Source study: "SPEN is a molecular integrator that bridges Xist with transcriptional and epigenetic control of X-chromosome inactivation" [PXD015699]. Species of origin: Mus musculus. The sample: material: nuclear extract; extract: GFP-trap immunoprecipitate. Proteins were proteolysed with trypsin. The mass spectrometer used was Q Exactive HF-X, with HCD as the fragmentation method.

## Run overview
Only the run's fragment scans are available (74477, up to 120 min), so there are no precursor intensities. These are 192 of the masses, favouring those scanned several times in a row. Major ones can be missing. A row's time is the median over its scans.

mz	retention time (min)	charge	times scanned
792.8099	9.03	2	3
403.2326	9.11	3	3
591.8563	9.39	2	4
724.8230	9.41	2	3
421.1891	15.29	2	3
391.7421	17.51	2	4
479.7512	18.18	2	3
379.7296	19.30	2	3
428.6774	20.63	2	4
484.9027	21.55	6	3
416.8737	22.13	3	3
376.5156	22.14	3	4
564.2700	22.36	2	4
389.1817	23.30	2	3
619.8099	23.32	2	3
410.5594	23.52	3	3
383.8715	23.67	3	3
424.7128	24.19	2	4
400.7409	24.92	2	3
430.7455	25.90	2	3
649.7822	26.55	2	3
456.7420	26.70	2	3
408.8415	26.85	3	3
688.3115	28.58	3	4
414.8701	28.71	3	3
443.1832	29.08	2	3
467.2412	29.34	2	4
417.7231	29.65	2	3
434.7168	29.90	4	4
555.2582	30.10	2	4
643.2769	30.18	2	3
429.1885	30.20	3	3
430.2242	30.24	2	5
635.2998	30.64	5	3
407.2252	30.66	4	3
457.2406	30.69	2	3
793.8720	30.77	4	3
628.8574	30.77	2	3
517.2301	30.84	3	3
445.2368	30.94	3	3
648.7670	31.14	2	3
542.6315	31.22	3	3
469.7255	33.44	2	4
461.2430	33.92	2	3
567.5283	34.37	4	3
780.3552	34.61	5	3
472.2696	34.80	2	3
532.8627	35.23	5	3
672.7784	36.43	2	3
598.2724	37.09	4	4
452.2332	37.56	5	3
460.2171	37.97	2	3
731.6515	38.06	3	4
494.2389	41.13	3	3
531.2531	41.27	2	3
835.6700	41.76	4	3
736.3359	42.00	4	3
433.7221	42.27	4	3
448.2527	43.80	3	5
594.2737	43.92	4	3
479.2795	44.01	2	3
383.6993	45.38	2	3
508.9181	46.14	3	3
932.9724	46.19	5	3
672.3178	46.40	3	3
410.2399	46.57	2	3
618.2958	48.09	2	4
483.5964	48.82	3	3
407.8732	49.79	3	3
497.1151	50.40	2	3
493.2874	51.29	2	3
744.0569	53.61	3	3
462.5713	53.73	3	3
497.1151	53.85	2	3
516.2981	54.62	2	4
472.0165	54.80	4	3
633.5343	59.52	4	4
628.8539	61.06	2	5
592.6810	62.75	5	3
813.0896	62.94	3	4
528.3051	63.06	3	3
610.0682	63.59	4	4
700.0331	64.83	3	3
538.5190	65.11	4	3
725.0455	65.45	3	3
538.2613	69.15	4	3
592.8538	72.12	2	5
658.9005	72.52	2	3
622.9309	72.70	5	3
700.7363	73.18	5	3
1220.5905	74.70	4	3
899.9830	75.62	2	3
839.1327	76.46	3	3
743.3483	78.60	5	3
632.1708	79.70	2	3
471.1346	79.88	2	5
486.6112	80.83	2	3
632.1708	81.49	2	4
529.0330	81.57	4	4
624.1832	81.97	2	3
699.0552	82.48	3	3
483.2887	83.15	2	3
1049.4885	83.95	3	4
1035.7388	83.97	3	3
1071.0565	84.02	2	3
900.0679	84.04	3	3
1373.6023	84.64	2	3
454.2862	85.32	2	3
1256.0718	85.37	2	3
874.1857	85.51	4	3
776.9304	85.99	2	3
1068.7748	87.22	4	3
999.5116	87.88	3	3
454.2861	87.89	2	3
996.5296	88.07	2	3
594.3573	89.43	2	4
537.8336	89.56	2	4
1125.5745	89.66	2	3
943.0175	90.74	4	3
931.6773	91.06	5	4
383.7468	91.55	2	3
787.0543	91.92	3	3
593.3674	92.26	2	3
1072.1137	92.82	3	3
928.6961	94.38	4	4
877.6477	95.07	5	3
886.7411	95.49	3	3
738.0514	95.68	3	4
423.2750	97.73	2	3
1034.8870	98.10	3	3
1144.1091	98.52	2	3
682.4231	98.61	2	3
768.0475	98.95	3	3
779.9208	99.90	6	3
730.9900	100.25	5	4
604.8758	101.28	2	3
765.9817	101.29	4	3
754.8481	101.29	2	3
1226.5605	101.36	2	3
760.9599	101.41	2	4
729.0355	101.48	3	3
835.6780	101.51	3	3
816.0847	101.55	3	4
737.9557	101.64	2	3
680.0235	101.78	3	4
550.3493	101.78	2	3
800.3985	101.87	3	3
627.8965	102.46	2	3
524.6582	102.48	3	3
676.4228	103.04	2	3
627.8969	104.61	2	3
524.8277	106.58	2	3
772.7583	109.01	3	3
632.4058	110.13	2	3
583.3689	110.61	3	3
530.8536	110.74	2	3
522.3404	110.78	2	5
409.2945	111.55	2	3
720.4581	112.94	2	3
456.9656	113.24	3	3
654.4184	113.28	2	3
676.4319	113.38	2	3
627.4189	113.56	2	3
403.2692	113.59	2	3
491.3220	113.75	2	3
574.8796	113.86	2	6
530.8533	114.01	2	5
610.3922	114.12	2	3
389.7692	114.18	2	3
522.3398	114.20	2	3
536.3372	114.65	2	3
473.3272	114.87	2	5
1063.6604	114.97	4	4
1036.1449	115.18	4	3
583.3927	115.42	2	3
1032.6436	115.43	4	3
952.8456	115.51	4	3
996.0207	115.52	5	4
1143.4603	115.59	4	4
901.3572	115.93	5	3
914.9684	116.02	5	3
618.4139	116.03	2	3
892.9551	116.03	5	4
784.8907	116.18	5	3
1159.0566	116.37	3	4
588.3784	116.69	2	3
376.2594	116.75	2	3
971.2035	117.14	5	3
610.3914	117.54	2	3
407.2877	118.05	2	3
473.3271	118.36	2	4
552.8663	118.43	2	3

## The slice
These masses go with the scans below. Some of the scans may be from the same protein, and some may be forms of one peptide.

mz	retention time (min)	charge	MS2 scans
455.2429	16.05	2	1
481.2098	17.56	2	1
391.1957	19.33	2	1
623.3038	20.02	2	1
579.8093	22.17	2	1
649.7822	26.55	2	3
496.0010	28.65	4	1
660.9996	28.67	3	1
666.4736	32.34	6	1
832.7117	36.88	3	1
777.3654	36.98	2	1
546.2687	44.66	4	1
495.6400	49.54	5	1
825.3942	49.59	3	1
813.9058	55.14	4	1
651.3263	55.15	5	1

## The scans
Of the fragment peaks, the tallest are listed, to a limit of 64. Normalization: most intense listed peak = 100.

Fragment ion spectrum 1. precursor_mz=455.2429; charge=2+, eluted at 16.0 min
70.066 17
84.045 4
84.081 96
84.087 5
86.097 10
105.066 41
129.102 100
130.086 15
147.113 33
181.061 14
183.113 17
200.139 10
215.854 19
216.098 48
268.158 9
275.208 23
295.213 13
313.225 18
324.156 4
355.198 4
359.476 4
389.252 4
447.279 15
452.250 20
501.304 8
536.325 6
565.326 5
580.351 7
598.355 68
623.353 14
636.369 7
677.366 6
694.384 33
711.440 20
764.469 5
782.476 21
Peaks accounted for:
- 147.113: y1 +K
- 275.208: y2 +K
- 389.252: y3 +N
- 536.325: y4 +F
- 623.353: y5 +S
- 694.384: y6 +A
- 216.098: b2 +SQ
- 129.102: y1-H2O
- 130.086: y1-NH3
- 677.366: y6-NH3
- 84.045: imm. Q-NH3
- 84.081: imm. K-NH3
ID: SQASFNKK - 99%
From: Transcription factor 20 (Tcf20, Q9EPQ8)
Further peaks fit a co-eluting peptide: KALPPEKK [z=2] - b2 200.139, b3 313.225, y4 501.304, y5 598.355, b6 636.369, y6 711.440, b7 764.469, y7 782.476

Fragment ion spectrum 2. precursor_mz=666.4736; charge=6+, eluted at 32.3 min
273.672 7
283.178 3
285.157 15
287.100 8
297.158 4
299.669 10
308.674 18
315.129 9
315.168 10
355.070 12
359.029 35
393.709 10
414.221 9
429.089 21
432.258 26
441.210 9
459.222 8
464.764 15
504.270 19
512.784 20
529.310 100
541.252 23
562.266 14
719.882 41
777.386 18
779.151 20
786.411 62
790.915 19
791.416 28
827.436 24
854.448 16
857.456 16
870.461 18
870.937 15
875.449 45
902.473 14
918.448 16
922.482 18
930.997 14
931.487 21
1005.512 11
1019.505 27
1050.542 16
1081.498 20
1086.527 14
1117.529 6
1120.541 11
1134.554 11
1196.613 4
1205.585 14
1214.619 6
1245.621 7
Peaks accounted for:
- 432.258: y4
- 529.310: y5 +P
- 308.674: y6²⁺ +S
- 464.764: y9²⁺ +PSK
- 902.473: y17²⁺
- 287.100: b3 +NGD
- 299.669: y6-H2O²⁺
- 1050.542: y21-H2O²⁺
- 315.168: internal SAVG
ID: NGDNNSSNHNGEGNGPSSHSAVGPSFTGRTEPSKSPGSLR - 60%; else none of these - 40%
From: Transcription factor 20 (Tcf20, Q9EPQ8), if the peptide is right

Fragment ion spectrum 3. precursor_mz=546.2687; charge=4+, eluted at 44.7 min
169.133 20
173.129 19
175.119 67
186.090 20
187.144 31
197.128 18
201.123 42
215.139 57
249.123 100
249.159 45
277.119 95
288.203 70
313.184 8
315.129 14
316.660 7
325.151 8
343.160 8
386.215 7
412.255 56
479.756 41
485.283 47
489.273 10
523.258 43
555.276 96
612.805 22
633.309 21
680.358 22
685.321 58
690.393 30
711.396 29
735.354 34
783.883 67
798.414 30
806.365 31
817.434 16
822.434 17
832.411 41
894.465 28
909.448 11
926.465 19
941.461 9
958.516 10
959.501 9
Peaks accounted for:
- 175.119: y1 +R
- 958.516: y9
- 479.756: y9²⁺
- 612.805: y11²⁺ +HE
- 735.354: y14²⁺ +SSA
- 783.883: y15²⁺ +P
- 832.411: y16²⁺ +P
- 555.276: y16³⁺
- 277.119: b2 +FE
- 249.123: a2
- 173.129: internal SL-CO
- 201.123: internal SL
- 343.160: internal PSSA
ID: FEIEPPSSAHEPGGSLSERR - 90%
From: Transcription factor 20 (Tcf20, Q9EPQ8)

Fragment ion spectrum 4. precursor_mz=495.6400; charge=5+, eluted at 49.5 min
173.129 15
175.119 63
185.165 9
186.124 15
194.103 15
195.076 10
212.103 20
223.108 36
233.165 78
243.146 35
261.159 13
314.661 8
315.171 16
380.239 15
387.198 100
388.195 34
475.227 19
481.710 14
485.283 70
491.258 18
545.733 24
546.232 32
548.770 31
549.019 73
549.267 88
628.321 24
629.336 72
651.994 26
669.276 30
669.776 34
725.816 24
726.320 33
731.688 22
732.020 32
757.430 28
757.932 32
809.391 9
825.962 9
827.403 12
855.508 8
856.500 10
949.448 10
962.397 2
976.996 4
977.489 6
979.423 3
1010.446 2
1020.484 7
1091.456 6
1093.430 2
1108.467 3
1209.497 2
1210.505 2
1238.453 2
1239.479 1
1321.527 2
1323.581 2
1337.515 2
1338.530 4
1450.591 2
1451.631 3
Peaks accounted for:
- 175.119: y1 +R
- 491.258: y4 +TNT
- 628.321: y5 +H
- 314.661: y5²⁺
- 949.448: y8 +SAY
- 475.227: y8²⁺
- 1020.484: y9 +A
- 827.403: b8
- 809.391: b8-H2O
ID: SSLHAPFSPNSESLASAYHTNTR - 90%
From: Transcription factor 20 (Tcf20, Q9EPQ8)

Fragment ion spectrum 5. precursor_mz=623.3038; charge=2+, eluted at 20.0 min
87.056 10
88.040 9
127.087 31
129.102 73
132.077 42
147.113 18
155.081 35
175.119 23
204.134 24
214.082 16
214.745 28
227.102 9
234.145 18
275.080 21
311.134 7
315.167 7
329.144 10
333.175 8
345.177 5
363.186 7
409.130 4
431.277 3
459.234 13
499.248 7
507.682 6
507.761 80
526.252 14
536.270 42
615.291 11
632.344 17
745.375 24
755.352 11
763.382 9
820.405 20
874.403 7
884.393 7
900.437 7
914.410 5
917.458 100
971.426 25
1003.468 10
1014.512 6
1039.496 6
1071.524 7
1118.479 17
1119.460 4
Peaks accounted for:
- 175.119: y1 +R
- 431.277: y3 +QK
- 632.344: y5 +SN
- 763.382: y6 +M
- 820.405: y7 +G
- 917.458: y8 +P
- 459.234: y8²⁺
- 1014.512: y9 +P
- 507.761: y9²⁺
- 1071.524: y10 +G
- 536.270: y10²⁺
- 329.144: b4
- 745.375: y6-H2O
- 900.437: y8-NH3
- 499.248: y9-NH3²⁺
- 214.082: b3-H2O
- 311.134: b4-H2O
- 127.087: internal GP-CO
- 155.081: internal GP
- 87.056: imm. N
ID: SSGPPGMSNQKR - 99%
From: Transcription factor 20 (Tcf20, Q9EPQ8)

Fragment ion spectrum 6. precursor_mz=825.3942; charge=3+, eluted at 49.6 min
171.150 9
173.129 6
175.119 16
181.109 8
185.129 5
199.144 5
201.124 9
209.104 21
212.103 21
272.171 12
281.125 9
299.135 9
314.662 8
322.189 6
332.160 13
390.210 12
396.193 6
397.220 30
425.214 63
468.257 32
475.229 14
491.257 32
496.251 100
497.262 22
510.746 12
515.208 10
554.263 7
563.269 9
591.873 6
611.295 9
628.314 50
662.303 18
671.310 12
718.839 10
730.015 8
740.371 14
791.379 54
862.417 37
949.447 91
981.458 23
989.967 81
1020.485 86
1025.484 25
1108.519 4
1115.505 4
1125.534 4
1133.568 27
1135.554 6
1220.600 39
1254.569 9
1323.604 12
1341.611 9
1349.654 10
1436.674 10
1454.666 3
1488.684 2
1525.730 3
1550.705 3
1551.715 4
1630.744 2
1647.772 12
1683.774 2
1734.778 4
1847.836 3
Same neutral mass as scan 4, in a different charge state and at about the same time. Shared peaks include that scan's y1, y4, y5, y5²⁺, y8, y8²⁺ and y9.
Peaks accounted for:
- 175.119: y1 +R
- 390.210: y3 +NT
- 491.257: y4 +T
- 628.314: y5 +H
- 314.662: y5²⁺
- 791.379: y6 +Y
- 396.193: y6²⁺
- 862.417: y7 +A
- 949.447: y8 +S
- 475.229: y8²⁺
- 1020.485: y9 +A
- 510.746: y9²⁺
- 1133.568: y10 +L
- 1220.600: y11 +S
- 1349.654: y12 +E
- 1436.674: y13 +S
- 718.839: y13²⁺
- 1550.705: y14 +N
- 1647.772: y15 +P
- 989.967: y18²⁺ +PFS
- 1025.484: y19²⁺ +A
- 425.214: b4
- 496.251: b5 +A
- 740.371: b7 +PF
- 1125.534: b11
- 563.269: b11²⁺
- 1254.569: b12 +E
- 1341.611: b13 +S
- 671.310: b13²⁺
- 1525.730: b15 +LA
- 611.295: y5-NH3
- 1630.744: y15-NH3
- 981.458: y18-NH3²⁺
- 554.263: b11-H2O²⁺
- 1323.604: b13-H2O
- 662.303: b13-H2O²⁺
- 397.220: a4
- 468.257: a5
- 173.129: internal SL-CO
- 181.109: internal HA-CO
- 185.129: internal LA
- 201.124: internal SL
- 209.104: internal HA
- 212.103: internal PN
- 281.125: internal SPN-H2O
- 299.135: internal SPN
- 322.189: internal LHA
- 332.160: internal PFS
- 515.208: internal PNSES
- 1551.715: y14 iso1
ID: SSLHAPFSPNSESLASAYHTNTR - 99%
From: Transcription factor 20 (Tcf20, Q9EPQ8)

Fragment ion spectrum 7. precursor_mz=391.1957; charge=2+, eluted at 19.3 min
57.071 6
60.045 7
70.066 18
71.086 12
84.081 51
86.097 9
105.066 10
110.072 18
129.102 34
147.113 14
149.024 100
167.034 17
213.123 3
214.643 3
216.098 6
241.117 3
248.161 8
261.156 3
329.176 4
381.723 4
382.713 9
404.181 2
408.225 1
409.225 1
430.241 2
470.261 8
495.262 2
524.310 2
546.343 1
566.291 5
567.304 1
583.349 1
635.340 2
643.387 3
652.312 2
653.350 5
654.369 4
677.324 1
Against scan 1, this peptide measures about 128.09 Da lighter. The peaks in common include that scan's b2 and y1. Shifted by that mass: scan 1's y3 to 261.156 (y2 here), y4 to 408.225 (y3 here), y5 to 495.262 (y4 here), y6 to 566.291 (y5 here).
Peaks accounted for:
- 147.113: y1 +K
- 261.156: y2 +N
- 408.225: y3 +F
- 495.262: y4 +S
- 566.291: y5 +A
- 216.098: b2 +SQ
- 129.102: y1-H2O
- 677.324: y6-NH3
- 60.045: a1
- 84.081: imm. K-NH3
ID: SQASFNK - 90%
From: Transcription factor 20 (Tcf20, Q9EPQ8)

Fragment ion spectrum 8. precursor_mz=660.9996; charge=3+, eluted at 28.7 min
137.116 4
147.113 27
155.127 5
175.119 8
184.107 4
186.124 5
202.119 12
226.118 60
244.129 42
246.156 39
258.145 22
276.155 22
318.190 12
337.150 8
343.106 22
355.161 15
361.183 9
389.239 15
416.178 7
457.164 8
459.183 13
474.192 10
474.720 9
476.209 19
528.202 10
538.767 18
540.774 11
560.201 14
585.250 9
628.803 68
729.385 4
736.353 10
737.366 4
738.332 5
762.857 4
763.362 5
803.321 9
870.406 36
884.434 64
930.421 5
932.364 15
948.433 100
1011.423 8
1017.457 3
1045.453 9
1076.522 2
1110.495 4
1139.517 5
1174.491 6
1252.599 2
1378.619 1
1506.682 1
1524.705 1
Peaks accounted for:
- 147.113: y1 +K
- 1011.423: y8
- 1139.517: y9 +K
- 1252.599: y10 +I
- 1524.705: y13 +SGQ
- 762.857: y13²⁺
- 870.406: y15²⁺ +SQ
- 729.385: b7
- 1506.682: y13-H2O
- 737.366: b13-NH3²⁺
- 763.362: y13²⁺ iso1
ID: LKSQSGQIKEEDFEQSK - 90%
From: Transcription factor 20 (Tcf20, Q9EPQ8)

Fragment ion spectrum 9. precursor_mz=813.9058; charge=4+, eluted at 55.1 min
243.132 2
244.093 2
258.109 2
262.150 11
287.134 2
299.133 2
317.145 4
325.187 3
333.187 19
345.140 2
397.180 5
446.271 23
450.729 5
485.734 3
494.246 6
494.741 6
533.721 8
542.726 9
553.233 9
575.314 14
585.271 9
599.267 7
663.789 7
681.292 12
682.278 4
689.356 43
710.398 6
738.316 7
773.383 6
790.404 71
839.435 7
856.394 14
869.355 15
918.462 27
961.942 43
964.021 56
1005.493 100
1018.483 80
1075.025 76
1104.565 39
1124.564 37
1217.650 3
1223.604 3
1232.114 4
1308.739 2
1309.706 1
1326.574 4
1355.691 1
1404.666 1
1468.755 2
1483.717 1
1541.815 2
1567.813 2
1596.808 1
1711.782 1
Peaks accounted for:
- 262.150: y2 +SR
- 333.187: y3 +A
- 446.271: y4 +L
- 575.314: y5 +E
- 689.356: y6 +N
- 790.404: y7 +T
- 918.462: y8 +Q
- 1005.493: y9 +S
- 1104.565: y10 +V
- 1217.650: y11 +L
- 1541.815: y14 +PNI
- 964.021: y18²⁺
- 287.134: b3 +SAQ
- 553.233: b5 +EH
- 681.292: b6 +Q
- 738.316: b7 +G
- 869.355: b8 +M
- 542.726: b11²⁺ +ASG
- 599.267: b12²⁺ +L
- 1326.574: b13 +E
- 663.789: b13²⁺
- 1711.782: b17
- 856.394: b17²⁺
- 961.942: b19²⁺ +PN
- 1018.483: b20²⁺ +I
- 1075.025: b21²⁺ +L
- 1124.564: b22²⁺ +V
- 1232.114: b24²⁺ +SQ
- 773.383: y7-NH3
- 450.729: y8-H2O²⁺
- 494.246: y9-H2O²⁺
- 494.741: y9-NH3²⁺
- 533.721: b11-H2O²⁺
- 243.132: internal LE
- 244.093: internal NE
- 258.109: internal QE
- 299.133: internal SQT-H2O
- 317.145: internal SQT
- 325.187: internal PNI
- 345.140: internal TNE
ID: SAQEHQGMASGLEGTARPNILVSQTNELASR - 99%
From: Transcription factor 20 (Tcf20, Q9EPQ8)

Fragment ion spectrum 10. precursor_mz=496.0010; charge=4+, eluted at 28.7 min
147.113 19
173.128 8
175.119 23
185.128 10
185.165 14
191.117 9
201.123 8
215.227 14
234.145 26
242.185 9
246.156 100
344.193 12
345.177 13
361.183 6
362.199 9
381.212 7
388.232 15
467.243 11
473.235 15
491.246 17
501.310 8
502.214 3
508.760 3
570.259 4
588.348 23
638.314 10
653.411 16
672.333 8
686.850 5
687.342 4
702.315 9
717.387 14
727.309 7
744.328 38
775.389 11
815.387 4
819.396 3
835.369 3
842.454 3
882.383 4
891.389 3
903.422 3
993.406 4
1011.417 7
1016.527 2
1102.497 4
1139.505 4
Same neutral mass as scan 8, at another charge and at about the same time. Shared peaks include that scan's y1, y8 and y9.
Peaks accounted for:
- 147.113: y1 +K
- 234.145: y2 +S
- 362.199: y3 +Q
- 491.246: y4 +E
- 638.314: y5 +F
- 882.383: y7 +ED
- 1011.417: y8 +E
- 1139.505: y9 +K
- 570.259: y9²⁺
- 242.185: b2 +LK
- 672.333: b12²⁺
- 344.193: y3-H2O
- 345.177: y3-NH3
- 473.235: y4-H2O
- 993.406: y8-H2O
- 502.214: internal KEED
ID: LKSQSGQIKEEDFEQSK - 99%
From: Transcription factor 20 (Tcf20, Q9EPQ8)

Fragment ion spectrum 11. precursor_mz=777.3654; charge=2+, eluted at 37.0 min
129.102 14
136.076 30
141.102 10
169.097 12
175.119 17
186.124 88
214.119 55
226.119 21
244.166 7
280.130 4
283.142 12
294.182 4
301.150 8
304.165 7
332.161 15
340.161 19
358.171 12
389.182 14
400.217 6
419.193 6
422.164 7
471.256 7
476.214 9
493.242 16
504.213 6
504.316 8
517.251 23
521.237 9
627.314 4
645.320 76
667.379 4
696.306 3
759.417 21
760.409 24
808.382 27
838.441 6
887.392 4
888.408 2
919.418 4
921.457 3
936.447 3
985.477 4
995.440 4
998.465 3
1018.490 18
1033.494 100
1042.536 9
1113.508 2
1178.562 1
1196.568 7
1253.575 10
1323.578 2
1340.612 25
Peaks accounted for:
- 645.320: y6
- 808.382: y7 +Y
- 936.447: y8 +Q
- 1033.494: y9 +P
- 517.251: y9²⁺
- 1196.568: y10 +Y
- 1253.575: y11 +G
- 1340.612: y12 +S
- 214.119: b2 +NV
- 301.150: b3 +S
- 358.171: b4 +G
- 521.237: b5 +Y
- 129.102: y1-H2O
- 627.314: y6-H2O
- 919.418: y8-NH3
- 1323.578: y12-NH3
- 283.142: b3-H2O
- 340.161: b4-H2O
- 504.213: b5-NH3
- 186.124: a2
- 493.242: a5
- 226.119: internal PQ
- 389.182: internal YPQ
- 476.214: internal QYPS
- 136.076: imm. Y
ID: NVSGYPQYPSGQEK - 99%
From: Transcription factor 20 (Tcf20, Q9EPQ8)

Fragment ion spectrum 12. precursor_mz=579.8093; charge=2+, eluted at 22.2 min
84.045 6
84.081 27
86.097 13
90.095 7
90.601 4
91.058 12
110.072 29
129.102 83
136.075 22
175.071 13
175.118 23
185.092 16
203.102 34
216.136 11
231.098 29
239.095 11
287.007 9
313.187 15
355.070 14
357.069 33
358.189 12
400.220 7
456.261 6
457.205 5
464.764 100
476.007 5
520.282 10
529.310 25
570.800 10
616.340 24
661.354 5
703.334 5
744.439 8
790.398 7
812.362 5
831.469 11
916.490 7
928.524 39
Peaks accounted for:
- 175.118: y1 +R
- 529.310: y5
- 616.340: y6 +S
- 744.439: y7 +K
- 831.469: y8 +S
- 928.524: y9 +P
- 464.764: y9²⁺
- 231.098: b2 +TE
- 520.282: y10-H2O²⁺
- 203.102: a2
- 570.800: prec-H2O²⁺
- 185.092: internal PS
- 216.136: internal SK
- 313.187: internal PSK
- 400.220: internal PSKS
- 84.045: imm. E-H2O
- 84.081: imm. K-NH3
- 86.097: imm. L/I
ID: TEPSKSPGSLR - 99%
From: Transcription factor 20 (Tcf20, Q9EPQ8)

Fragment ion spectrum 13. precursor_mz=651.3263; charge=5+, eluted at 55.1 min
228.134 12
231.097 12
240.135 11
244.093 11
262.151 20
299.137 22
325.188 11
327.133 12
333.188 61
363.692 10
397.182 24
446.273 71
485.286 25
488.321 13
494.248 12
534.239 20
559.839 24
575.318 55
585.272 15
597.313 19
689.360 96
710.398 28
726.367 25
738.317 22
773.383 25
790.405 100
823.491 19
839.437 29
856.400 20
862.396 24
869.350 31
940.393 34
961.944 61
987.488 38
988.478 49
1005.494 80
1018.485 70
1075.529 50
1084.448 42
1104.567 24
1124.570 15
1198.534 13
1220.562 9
Same neutral mass as scan 9, in a different charge state and at about the same time. Shared peaks include that scan's y2, y3, y4, y5, y6, y7, y9 and y10.
Peaks accounted for:
- 262.151: y2 +SR
- 333.188: y3 +A
- 446.273: y4 +L
- 575.318: y5 +E
- 689.360: y6 +N
- 790.405: y7 +T
- 1005.494: y9 +SQ
- 1104.567: y10 +V
- 738.317: b7
- 869.350: b8 +M
- 940.393: b9 +A
- 1084.448: b11 +SG
- 856.400: b17²⁺
- 961.944: b19²⁺ +PN
- 1018.485: b20²⁺ +I
- 1124.570: b22²⁺ +LV
- 773.383: y7-NH3
- 987.488: y9-H2O
- 988.478: y9-NH3
- 494.248: y9-H2O²⁺
- 228.134: internal NI
- 244.093: internal NE
- 325.188: internal PNI
ID: SAQEHQGMASGLEGTARPNILVSQTNELASR - 99%
From: Transcription factor 20 (Tcf20, Q9EPQ8)

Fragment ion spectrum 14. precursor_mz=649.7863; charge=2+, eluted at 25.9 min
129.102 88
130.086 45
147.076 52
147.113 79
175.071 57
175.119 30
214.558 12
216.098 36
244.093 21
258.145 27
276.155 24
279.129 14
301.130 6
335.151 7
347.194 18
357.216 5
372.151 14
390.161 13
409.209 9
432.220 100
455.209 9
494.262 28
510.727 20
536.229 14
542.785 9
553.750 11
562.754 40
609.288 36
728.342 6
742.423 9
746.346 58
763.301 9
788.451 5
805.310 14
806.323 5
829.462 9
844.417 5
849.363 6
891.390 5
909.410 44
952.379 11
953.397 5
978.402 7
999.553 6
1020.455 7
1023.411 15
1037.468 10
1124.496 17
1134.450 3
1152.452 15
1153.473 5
Peaks accounted for:
- 147.113: y1 +K
- 276.155: y2 +E
- 347.194: y3 +A
- 494.262: y4 +F
- 609.288: y5 +D
- 746.346: y6 +H
- 909.410: y7 +Y
- 455.209: y7²⁺
- 1037.468: y8 +Q
- 1124.496: y9 +S
- 562.754: y9²⁺
- 175.071: b2 +SS
- 390.161: b4 +SQ
- 805.310: b7 +YHD
- 952.379: b8 +F
- 1023.411: b9 +A
- 1152.452: b10 +E
- 129.102: y1-H2O
- 130.086: y1-NH3
- 258.145: y2-H2O
- 728.342: y6-H2O
- 510.727: y8-NH3²⁺
- 553.750: y9-H2O²⁺
- 244.093: b3-H2O
- 372.151: b4-H2O
- 1134.450: b10-H2O
- 147.076: a2
- 216.098: internal SQ
- 301.130: internal YH
ID: SSSQYHDFAEK - 99%
From: Transcription factor 20 (Tcf20, Q9EPQ8)

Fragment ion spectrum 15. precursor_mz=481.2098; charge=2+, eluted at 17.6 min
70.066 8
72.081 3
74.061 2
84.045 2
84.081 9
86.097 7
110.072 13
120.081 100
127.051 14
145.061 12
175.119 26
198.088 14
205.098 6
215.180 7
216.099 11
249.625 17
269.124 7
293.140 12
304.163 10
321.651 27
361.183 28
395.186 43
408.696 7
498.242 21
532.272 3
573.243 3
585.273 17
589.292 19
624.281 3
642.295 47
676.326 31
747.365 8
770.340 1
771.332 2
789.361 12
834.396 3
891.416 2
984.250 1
Peaks accounted for:
- 175.119: y1 +R
- 304.163: y2 +E
- 361.183: y3 +G
- 498.242: y4 +H
- 249.625: y4²⁺
- 585.273: y5 +S
- 293.140: y5²⁺
- 642.295: y6 +G
- 321.651: y6²⁺
- 789.361: y7 +F
- 395.186: y7²⁺
- 624.281: y6-H2O
- 145.061: a2
- 205.098: internal FG
- 84.045: imm. E-H2O
- 110.072: imm. H
- 120.081: imm. F
ID: GDFGSHGER - 99%
From: Transcription factor 20 (Tcf20, Q9EPQ8)
Further peaks fit a co-eluting peptide: AGSASGVEER [z=2] - b3 216.099, y4 532.272, y5 589.292, y6 676.326, y7 747.365, y8 834.396, y9 891.416

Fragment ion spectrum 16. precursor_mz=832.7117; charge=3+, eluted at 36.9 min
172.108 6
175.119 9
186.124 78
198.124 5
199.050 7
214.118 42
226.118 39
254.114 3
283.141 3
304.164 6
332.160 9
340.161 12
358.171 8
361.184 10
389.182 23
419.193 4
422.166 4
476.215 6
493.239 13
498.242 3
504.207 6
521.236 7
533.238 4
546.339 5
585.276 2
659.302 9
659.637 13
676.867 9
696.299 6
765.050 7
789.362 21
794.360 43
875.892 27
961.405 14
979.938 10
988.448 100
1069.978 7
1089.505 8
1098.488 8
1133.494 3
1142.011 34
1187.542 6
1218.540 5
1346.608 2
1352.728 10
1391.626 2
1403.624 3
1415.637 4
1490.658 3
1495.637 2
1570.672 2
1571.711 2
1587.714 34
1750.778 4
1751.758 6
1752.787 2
Against scan 11, this peptide measures about 942.40 Da heavier. Shared peaks include scan 11's b2, b4 and b5. Moved by the same mass, divided by the ion's charge: that scan's y6 to 1587.714 (y15 here), y7 to 1750.778 (y16 here), y9²⁺ to 988.448 (y18²⁺ here).
Peaks accounted for:
- 175.119: y1 +R
- 304.164: y2 +E
- 361.184: y3 +G
- 498.242: y4 +H
- 585.276: y5 +S
- 789.362: y7 +FG
- 961.405: y9 +GD
- 1089.505: y10 +K
- 1218.540: y11 +E
- 1346.608: y12 +Q
- 1403.624: y13 +G
- 1490.658: y14 +S
- 1587.714: y15 +P
- 794.360: y15²⁺
- 1750.778: y16 +Y
- 875.892: y16²⁺
- 988.448: y18²⁺ +PQ
- 1069.978: y19²⁺ +Y
- 1098.488: y20²⁺ +G
- 1142.011: y21²⁺ +S
- 214.118: b2 +NV
- 358.171: b4 +SG
- 521.236: b5 +Y
- 979.938: y18-NH3²⁺
- 283.141: b3-H2O
- 340.161: b4-H2O
- 504.207: b5-NH3
- 1133.494: b11-NH3
- 186.124: a2
- 493.239: a5
- 198.124: internal PQ-CO
- 226.118: internal PQ
- 389.182: internal YPQ
- 476.215: internal QYPS
ID: NVSGYPQYPSGQEKGDFGSHGER - 99%
From: Transcription factor 20 (Tcf20, Q9EPQ8)

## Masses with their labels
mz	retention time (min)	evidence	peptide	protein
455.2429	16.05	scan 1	SQASFNKK	Tcf20
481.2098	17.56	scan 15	GDFGSHGER	Tcf20
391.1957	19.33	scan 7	SQASFNK	Tcf20
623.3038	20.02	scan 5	SSGPPGMSNQKR	Tcf20
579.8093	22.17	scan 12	TEPSKSPGSLR	Tcf20
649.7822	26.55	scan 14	SSSQYHDFAEK	Tcf20
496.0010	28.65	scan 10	LKSQSGQIKEEDFEQSK	Tcf20
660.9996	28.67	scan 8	LKSQSGQIKEEDFEQSK	Tcf20
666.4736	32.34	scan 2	NGDNNSSNHNGEGNGPSSHSAVGPSFTGRTEPSKSPGSLR (uncertain)	Tcf20, if the peptide is right
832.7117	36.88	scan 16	NVSGYPQYPSGQEKGDFGSHGER	Tcf20
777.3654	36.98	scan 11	NVSGYPQYPSGQEK	Tcf20
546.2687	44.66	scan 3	FEIEPPSSAHEPGGSLSERR	Tcf20
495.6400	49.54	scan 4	SSLHAPFSPNSESLASAYHTNTR	Tcf20
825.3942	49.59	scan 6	SSLHAPFSPNSESLASAYHTNTR	Tcf20
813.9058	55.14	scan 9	SAQEHQGMASGLEGTARPNILVSQTNELASR	Tcf20
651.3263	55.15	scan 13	SAQEHQGMASGLEGTARPNILVSQTNELASR	Tcf20

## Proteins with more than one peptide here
- Scans 1, 3, 4, 5, 6, 7, 8, 9, 10, 11, 12, 13, 14, 15 and 16: 12 peptides of Transcription factor 20 (Tcf20, Q9EPQ8). These scans cover residues 725-735, 749-771, 800-830, 874-893, 950-974, 1033-1043, 1074-1096 and 1228-1239 of its 1987 residues. Scan 2 may belong here too.